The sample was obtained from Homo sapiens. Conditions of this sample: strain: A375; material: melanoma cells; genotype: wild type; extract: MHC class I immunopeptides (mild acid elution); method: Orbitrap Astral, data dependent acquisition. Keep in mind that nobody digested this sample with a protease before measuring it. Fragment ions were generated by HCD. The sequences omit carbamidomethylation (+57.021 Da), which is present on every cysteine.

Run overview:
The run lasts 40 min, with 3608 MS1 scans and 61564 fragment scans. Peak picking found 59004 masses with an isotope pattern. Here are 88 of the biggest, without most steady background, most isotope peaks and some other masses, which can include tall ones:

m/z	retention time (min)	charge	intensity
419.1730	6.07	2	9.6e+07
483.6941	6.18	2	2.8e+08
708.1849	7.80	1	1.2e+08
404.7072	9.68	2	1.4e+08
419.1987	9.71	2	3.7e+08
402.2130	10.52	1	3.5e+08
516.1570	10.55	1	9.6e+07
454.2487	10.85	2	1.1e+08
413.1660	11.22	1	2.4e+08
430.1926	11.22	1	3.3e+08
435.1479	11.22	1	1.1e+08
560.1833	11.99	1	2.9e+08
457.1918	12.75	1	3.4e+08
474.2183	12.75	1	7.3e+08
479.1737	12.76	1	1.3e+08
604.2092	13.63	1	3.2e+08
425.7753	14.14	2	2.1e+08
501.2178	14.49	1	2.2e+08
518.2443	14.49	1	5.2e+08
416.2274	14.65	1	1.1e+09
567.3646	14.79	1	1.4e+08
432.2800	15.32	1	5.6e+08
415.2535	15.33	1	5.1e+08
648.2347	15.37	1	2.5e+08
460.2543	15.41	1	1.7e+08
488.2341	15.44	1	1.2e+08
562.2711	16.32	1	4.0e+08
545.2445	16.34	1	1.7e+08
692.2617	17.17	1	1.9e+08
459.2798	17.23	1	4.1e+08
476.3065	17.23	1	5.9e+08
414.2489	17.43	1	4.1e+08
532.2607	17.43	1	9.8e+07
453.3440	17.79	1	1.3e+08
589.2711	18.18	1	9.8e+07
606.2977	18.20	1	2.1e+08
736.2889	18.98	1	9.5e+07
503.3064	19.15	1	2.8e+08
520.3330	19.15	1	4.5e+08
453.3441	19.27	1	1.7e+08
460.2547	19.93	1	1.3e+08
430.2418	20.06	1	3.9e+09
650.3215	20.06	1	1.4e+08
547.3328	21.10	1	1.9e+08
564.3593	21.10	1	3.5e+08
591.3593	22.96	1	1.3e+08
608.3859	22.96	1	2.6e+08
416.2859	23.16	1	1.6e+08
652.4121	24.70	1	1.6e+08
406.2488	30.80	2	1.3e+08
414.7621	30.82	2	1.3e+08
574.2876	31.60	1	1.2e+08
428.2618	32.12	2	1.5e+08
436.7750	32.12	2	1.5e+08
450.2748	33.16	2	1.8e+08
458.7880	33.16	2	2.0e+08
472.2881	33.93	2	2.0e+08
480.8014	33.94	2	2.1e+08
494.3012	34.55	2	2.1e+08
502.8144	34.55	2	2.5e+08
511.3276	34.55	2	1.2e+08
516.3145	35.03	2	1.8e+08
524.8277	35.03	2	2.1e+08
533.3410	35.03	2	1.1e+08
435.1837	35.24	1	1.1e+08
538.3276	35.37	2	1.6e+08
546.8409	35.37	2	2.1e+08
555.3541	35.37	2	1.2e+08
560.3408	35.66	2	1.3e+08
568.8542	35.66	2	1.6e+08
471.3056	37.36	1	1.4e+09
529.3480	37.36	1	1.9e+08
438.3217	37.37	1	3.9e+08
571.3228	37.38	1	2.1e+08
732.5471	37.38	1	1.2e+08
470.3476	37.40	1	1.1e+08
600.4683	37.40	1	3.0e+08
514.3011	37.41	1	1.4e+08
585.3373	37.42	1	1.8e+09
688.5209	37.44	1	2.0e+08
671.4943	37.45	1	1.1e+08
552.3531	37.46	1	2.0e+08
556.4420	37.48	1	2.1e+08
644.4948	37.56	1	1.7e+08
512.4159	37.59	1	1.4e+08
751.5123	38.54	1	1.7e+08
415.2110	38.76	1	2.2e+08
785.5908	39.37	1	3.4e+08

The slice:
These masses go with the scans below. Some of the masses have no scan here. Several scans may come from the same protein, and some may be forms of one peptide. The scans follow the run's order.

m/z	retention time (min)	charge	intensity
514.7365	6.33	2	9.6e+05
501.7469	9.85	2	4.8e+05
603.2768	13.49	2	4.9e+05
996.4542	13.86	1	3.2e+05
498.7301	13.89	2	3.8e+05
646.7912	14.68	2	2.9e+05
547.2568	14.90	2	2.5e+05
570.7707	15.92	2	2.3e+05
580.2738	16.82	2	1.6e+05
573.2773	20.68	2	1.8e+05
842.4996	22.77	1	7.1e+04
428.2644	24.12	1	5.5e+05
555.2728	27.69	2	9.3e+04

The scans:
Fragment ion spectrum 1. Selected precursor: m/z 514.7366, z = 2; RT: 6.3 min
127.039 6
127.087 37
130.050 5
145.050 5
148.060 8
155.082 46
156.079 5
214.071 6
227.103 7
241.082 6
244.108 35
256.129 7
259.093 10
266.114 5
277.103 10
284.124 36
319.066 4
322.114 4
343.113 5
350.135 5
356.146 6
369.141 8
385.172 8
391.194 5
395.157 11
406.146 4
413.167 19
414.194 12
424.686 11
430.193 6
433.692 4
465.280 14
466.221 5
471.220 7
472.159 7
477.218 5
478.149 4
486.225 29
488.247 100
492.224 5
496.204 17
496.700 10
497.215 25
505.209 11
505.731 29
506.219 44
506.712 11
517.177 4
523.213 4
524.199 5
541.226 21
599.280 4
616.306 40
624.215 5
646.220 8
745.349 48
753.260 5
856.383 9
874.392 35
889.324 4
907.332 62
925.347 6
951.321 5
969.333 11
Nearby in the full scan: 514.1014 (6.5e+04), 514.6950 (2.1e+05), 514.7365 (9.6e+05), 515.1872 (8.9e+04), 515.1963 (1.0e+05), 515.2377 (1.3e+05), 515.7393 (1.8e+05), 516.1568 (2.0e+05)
Top hit: GPEEQPRDT
Match confidence: almost certain
Source protein: Distal membrane-arm assembly complex protein 2 (DMAC2, Q9NW81)
Fragment ions: 391.194 = y_3 | 488.247 = y_4 | 616.306 = y_5 | 745.349 = y_6 | 874.392 = y_7 | 486.225 = y_8²⁺ | 155.082 = b_2 | 284.124 = b_3 | 413.167 = b_4 | 541.226 = b_5 | 471.220 = y_4-NH3 | 599.280 = y_5-NH3 | 856.383 = y_7-H2O | 477.218 = y_8-H2O²⁺ | 266.114 = b_3-H2O | 395.157 = b_4-H2O | 523.213 = b_5-H2O | 524.199 = b_5-NH3 | 127.087 = a_2 | 256.129 = a_3 | 385.172 = a_4 | 505.731 = prec-H2O²⁺ | 506.219 = prec-NH3²⁺ | 227.103 = internal PE | 241.082 = internal EE-H2O | 259.093 = internal EE | 356.146 = internal PEE

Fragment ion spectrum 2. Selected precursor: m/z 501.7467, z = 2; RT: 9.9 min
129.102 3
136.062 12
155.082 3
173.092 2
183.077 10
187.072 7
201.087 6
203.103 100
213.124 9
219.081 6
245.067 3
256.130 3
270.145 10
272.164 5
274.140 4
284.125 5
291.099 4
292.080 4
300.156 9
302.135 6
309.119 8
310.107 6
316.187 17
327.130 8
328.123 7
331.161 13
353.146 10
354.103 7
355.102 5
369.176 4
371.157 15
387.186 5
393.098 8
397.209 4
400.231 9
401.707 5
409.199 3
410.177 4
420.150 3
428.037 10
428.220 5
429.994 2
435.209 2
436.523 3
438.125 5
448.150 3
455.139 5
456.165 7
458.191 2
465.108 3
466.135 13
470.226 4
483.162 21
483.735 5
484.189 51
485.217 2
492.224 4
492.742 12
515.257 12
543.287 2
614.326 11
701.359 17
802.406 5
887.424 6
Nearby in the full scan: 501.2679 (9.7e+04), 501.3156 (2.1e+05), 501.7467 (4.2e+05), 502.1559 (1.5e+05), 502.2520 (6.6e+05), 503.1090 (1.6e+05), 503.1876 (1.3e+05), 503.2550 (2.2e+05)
Top hit: [Acetyl]-SATSVDQRP
Match confidence: almost certain
Source protein: YTH domain-containing family protein 3 (YTHDF3, Q7Z739)
Fragment ions: 400.231 = y_3 | 515.257 = y_4 | 614.326 = y_5 | 701.359 = y_6 | 802.406 = y_7 | 401.707 = y_7²⁺ | 201.087 = b_2 | 302.135 = b_3 | 887.424 = b_8 | 428.220 = y_8-H2O²⁺ | 183.077 = b_2-H2O | 284.125 = b_3-H2O | 371.157 = b_4-H2O | 470.226 = b_5-H2O | 435.209 = b_8-H2O²⁺ | 173.092 = a_2 | 274.140 = a_3 | 492.742 = prec-H2O²⁺

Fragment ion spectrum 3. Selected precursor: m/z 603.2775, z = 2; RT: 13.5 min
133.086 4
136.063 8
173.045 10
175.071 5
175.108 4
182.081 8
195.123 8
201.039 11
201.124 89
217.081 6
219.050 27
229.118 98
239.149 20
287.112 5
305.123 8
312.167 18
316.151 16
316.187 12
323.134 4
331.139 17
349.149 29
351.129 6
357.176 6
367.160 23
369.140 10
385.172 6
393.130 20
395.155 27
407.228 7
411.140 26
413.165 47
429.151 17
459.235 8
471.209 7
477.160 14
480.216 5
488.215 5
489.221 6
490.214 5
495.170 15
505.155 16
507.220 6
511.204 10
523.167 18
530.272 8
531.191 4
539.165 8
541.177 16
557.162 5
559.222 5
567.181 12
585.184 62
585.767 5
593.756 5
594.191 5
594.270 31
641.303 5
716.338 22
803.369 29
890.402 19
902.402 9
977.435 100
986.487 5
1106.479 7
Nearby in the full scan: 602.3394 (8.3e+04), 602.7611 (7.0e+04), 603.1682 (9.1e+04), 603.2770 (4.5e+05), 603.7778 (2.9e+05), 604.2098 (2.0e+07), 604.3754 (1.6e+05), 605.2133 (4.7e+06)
Top hit: VESSSGEAFHVG
Match confidence: almost certain
Source protein: Alpha-2-HS-glycoprotein (AHSG, P12763, Bos taurus), a common contaminant
Fragment ions: 175.108 = y_2 | 312.167 = y_3 | 459.235 = y_4 | 530.272 = y_5 | 716.338 = y_7 | 803.369 = y_8 | 890.402 = y_9 | 977.435 = y_10 | 489.221 = y_10²⁺ | 1106.479 = y_11 | 229.118 = b_2 | 316.151 = b_3 | 490.214 = b_5 | 641.303 = y_6-H2O | 480.216 = y_10-H2O²⁺ | 385.172 = b_4-H2O | 507.220 = b_10-H2O²⁺ | 201.124 = a_2 | 594.270 = prec-H2O²⁺ | 175.071 = internal SS | 217.081 = internal ES

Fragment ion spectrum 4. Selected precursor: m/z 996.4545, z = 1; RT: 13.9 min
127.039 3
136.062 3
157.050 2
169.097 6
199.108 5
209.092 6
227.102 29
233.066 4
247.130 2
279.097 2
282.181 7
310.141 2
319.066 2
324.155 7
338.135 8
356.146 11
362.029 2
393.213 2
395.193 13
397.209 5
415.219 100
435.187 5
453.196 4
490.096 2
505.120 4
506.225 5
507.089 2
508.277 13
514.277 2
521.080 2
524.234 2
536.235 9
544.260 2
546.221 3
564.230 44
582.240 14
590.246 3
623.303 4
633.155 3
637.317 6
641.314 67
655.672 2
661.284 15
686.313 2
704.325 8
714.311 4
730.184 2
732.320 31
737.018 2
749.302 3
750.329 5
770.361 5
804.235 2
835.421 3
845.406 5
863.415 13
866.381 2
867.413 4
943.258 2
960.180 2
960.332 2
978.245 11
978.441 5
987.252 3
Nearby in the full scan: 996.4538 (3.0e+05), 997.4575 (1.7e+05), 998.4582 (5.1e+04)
Top hit: EPEPEPALD
Match confidence: almost certain
Source protein: Large ribosomal subunit protein mL65 (MRPS30, Q9NP92)
Fragment ions: 247.130 = y_2 | 415.219 = y_4 | 544.260 = y_5 | 641.314 = y_6 | 770.361 = y_7 | 867.413 = y_8 | 227.102 = b_2 | 356.146 = b_3 | 453.196 = b_4 | 582.240 = b_5 | 750.329 = b_7 | 863.415 = b_8 | 397.209 = y_4-H2O | 623.303 = y_6-H2O | 435.187 = b_4-H2O | 564.230 = b_5-H2O | 661.284 = b_6-H2O | 732.320 = b_7-H2O | 845.406 = b_8-H2O | 199.108 = a_2 | 835.421 = a_8 | 978.441 = prec-H2O | 169.097 = internal PA | 282.181 = internal PAL | 324.155 = internal PEP | 395.193 = internal PEPA | 508.277 = internal PEPAL

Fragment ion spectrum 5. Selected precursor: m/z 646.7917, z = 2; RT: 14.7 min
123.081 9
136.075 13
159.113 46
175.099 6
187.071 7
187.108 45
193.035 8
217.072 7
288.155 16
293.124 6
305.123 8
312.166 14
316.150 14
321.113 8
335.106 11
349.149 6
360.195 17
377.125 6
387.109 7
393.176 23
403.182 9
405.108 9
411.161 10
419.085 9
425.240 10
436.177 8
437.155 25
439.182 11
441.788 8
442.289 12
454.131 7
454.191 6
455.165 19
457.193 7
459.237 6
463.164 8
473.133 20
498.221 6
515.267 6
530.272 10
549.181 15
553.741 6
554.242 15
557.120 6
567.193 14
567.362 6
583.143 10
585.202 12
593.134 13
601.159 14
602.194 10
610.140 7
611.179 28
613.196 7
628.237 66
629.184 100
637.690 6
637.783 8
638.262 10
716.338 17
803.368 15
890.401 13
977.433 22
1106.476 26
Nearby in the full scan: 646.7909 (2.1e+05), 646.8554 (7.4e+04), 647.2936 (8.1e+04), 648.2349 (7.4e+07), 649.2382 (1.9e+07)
Compared with scan 3, the neutral mass is about 87.03 Da heavier. Recurring here: that scan's y_3, y_4, y_5, y_7, y_8, y_9, y_10 and y_11. Shifted by that mass: scan 3's b_2 to 316.150 (b_3 here), b_3 to 403.182 (b_4 here).
Top hit: SVESSSGEAFHVG
Match confidence: almost certain
Source protein: Alpha-2-HS-glycoprotein (AHSG, P12763, Bos taurus), a common contaminant
Fragment ions: 312.166 = y_3 | 459.237 = y_4 | 530.272 = y_5 | 716.338 = y_7 | 803.368 = y_8 | 890.401 = y_9 | 977.433 = y_10 | 1106.476 = y_11 | 553.741 = y_11²⁺ | 187.108 = b_2 | 316.150 = b_3 | 403.182 = b_4 | 159.113 = a_2 | 288.155 = a_3 | 637.783 = prec-H2O²⁺

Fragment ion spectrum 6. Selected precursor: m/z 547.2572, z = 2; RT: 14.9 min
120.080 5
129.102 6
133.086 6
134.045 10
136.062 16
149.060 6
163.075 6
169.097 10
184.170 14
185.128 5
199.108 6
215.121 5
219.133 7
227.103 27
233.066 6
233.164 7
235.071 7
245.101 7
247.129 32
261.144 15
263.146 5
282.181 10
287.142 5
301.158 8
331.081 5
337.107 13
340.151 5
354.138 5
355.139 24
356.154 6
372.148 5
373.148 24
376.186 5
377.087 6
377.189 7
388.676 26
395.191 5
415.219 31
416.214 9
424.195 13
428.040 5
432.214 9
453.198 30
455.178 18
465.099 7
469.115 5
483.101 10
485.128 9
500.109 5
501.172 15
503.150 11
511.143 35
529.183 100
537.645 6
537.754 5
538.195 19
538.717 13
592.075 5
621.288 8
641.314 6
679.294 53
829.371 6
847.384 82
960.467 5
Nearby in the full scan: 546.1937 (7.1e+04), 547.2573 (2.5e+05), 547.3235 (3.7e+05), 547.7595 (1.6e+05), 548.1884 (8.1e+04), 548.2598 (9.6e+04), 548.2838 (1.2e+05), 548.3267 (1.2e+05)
Compared with scan 4, the neutral mass is about 97.05 Da heavier. Shared peaks include that scan's y_2, y_4 and y_6. Shifted by that mass: scan 4's b_3 to 453.198 (b_4 here), b_5 to 679.294 (b_6 here), b_7 to 847.384 (b_8 here), b_8 to 960.467 (b_9 here).
Top hit: PEPEPEPALD
Match confidence: almost certain
Source protein: Large ribosomal subunit protein mL65 (MRPS30, Q9NP92)
Fragment ions: 134.045 = y_1 | 247.129 = y_2 | 415.219 = y_4 | 641.314 = y_6 | 227.103 = b_2 | 453.198 = b_4 | 679.294 = b_6 | 847.384 = b_8 | 960.467 = b_9 | 829.371 = b_8-H2O | 199.108 = a_2 | 282.181 = internal PAL | 395.191 = internal PEPA | 621.288 = internal PEPEPA

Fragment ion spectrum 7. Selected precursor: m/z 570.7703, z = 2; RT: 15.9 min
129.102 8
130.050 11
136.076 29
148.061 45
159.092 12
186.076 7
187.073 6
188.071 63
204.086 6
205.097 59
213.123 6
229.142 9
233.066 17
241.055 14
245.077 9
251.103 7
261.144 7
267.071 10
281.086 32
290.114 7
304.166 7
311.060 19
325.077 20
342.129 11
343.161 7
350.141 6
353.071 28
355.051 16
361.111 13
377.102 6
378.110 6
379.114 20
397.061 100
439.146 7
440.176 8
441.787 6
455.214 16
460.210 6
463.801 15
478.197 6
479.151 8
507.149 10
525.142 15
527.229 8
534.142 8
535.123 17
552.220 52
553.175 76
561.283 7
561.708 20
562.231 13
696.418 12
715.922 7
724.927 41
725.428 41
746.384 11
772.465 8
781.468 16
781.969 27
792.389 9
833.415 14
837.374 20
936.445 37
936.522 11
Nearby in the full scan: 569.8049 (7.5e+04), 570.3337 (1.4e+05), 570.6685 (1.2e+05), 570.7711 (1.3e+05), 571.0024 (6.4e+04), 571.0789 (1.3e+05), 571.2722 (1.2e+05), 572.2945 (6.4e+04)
Top hit: GSYSGKAADVW
Match confidence: highly likely
Source protein: Tribbles homolog 2 (TRIB2, Q92519)
Fragment ions: 205.097 = y_1 | 304.166 = y_2 | 746.384 = y_7 | 833.415 = y_8 | 837.374 = b_9 | 936.445 = b_10 | 290.114 = b_3-H2O | 460.210 = b_10-NH3²⁺ | 136.076 = imm. Y | 159.092 = imm. W

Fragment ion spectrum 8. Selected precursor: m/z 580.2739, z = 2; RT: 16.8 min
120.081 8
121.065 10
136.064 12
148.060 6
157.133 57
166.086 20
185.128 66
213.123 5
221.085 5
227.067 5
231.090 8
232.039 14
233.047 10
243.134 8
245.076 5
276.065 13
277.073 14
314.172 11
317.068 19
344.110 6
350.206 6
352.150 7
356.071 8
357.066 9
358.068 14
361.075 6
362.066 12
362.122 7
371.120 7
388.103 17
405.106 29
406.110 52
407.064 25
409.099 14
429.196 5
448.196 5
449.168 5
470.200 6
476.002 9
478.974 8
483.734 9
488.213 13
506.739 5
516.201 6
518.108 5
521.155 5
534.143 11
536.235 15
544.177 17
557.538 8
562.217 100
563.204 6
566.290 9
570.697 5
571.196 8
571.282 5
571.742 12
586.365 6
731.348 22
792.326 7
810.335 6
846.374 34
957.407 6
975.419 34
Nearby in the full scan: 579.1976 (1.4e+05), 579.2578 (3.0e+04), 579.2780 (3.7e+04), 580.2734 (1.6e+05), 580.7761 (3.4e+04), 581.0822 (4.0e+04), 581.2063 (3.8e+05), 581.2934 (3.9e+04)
Top hit: ALEDGGSAHGVF
Match confidence: highly likely
Source protein: Lysosomal alpha-glucosidase (GAA, P10253)
Fragment ions: 166.086 = y_1 | 731.348 = y_8 | 846.374 = y_9 | 975.419 = y_10 | 488.213 = y_10²⁺ | 185.128 = b_2 | 314.172 = b_3 | 429.196 = b_4 | 448.196 = b_10²⁺ | 957.407 = y_10-H2O | 157.133 = a_2 | 120.081 = imm. F

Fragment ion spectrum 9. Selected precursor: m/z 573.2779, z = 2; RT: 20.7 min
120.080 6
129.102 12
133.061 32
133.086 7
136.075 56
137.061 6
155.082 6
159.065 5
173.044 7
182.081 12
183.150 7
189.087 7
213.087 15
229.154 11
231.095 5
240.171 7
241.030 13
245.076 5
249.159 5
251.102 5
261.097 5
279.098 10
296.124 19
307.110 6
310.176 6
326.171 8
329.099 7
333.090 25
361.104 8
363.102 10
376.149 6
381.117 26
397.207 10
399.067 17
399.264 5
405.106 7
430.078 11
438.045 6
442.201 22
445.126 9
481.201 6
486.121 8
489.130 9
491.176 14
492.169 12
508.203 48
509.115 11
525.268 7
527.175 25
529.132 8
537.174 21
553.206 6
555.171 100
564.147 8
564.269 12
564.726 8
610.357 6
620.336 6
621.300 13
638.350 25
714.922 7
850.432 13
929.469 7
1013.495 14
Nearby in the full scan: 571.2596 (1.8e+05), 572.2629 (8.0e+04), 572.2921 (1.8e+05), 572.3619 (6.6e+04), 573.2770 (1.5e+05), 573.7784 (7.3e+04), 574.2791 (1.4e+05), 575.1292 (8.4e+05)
Top hit: GPIEQLPDYN
Match confidence: almost certain
Source protein: Cytochrome b-c1 complex subunit 1, mitochondrial (UQCRC1, P31930)
Fragment ions: 133.061 = y_1 | 296.124 = y_2 | 508.203 = y_4 | 155.082 = b_2 | 397.207 = b_4 | 525.268 = b_5 | 638.350 = b_6 | 850.432 = b_8 | 1013.495 = b_9 | 279.098 = y_2-NH3 | 491.176 = y_4-NH3 | 620.336 = b_6-H2O | 240.171 = a_3 | 610.357 = a_6 | 564.269 = prec-H2O²⁺ | 326.171 = internal LPD | 376.149 = internal PDY | 136.075 = imm. Y

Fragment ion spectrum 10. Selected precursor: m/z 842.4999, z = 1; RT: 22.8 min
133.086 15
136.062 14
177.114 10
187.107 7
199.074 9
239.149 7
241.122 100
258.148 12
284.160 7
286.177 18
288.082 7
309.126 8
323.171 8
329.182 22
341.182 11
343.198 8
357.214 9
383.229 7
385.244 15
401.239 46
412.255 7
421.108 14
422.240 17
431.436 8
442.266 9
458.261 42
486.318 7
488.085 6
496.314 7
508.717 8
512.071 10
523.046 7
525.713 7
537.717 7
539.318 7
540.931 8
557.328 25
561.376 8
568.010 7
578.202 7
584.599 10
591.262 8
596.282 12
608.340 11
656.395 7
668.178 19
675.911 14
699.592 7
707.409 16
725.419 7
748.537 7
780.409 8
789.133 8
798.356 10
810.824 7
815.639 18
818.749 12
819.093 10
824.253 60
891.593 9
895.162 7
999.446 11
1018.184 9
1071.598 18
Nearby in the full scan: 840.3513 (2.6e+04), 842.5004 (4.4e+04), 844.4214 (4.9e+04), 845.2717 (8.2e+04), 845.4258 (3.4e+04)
Top hit: SVVVGPSVV
Match confidence: almost certain
Source protein: Alpha-2-HS-glycoprotein (AHSG, P12763, Bos taurus), a common contaminant
Fragment ions: 401.239 = y_4 | 458.261 = y_5 | 557.328 = y_6 | 656.395 = y_7 | 187.107 = b_2 | 286.177 = b_3 | 385.244 = b_4 | 442.266 = b_5 | 539.318 = b_6 | 725.419 = b_8 | 383.229 = y_4-H2O | 608.340 = b_7-H2O | 707.409 = b_8-H2O | 284.160 = internal PSV | 341.182 = internal VGPS

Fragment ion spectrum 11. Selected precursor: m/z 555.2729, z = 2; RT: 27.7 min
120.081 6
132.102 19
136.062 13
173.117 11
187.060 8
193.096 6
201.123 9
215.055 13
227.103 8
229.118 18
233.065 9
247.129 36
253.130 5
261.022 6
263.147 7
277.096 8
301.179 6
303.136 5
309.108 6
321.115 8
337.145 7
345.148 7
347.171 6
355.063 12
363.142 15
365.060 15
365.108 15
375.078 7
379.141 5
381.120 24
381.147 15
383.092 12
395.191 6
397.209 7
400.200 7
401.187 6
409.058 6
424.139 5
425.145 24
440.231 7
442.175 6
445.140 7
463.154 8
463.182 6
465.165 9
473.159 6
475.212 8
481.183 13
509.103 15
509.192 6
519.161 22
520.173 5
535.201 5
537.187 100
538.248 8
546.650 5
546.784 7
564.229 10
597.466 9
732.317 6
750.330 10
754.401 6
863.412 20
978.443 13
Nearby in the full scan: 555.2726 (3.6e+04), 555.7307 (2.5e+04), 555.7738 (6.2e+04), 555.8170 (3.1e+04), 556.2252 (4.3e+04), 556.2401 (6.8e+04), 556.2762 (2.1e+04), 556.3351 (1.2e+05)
Against scan 4, this peptide measures about 113.08 Da heavier. Recurring here: that scan's b_2, b_7 and b_8. Shifted by that mass: that scan's y_6 to 754.401 (y_7 here).
Top hit: EPEPEPALDL
Match confidence: almost certain
Source protein: Large ribosomal subunit protein mL65 (MRPS30, Q9NP92)
Fragment ions: 132.102 = y_1 | 247.129 = y_2 | 754.401 = y_7 | 227.103 = b_2 | 750.330 = b_7 | 863.412 = b_8 | 978.443 = b_9 | 229.118 = y_2-H2O | 564.229 = b_5-H2O | 732.317 = b_7-H2O | 395.191 = internal PEPA | 397.209 = internal PALD

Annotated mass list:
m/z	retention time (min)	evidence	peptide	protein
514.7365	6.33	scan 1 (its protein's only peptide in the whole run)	GPEEQPRDT	DMAC2 (rests on one peptide)
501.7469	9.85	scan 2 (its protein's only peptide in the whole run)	[Acetyl]-SATSVDQRP	YTHDF3 (rests on one peptide)
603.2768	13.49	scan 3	VESSSGEAFHVG	AHSG of Bos taurus, a contaminant
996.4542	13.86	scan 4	EPEPEPALD	MRPS30
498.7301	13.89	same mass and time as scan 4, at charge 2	EPEPEPALD	MRPS30
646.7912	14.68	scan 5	SVESSSGEAFHVG	AHSG of Bos taurus, a contaminant
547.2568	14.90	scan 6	PEPEPEPALD	MRPS30
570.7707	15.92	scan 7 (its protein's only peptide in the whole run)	GSYSGKAADVW	TRIB2 (rests on one peptide)
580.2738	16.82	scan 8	ALEDGGSAHGVF	GAA
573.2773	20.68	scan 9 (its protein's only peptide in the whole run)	GPIEQLPDYN	UQCRC1 (rests on one peptide)
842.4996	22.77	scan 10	SVVVGPSVV	AHSG of Bos taurus, a contaminant
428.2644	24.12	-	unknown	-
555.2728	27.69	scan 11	EPEPEPALDL	MRPS30

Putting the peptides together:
- Scans 3, 5 and 10: 3 peptides of Alpha-2-HS-glycoprotein (AHSG, P12763, Bos taurus), a common contaminant. These scans cover residues 290-298 and 320-332 of its 359 residues.
- Scans 4, 6 and 11: 3 peptides of Large ribosomal subunit protein mL65 (MRPS30, Q9NP92). These scans cover residues 129-139 of its 439 residues.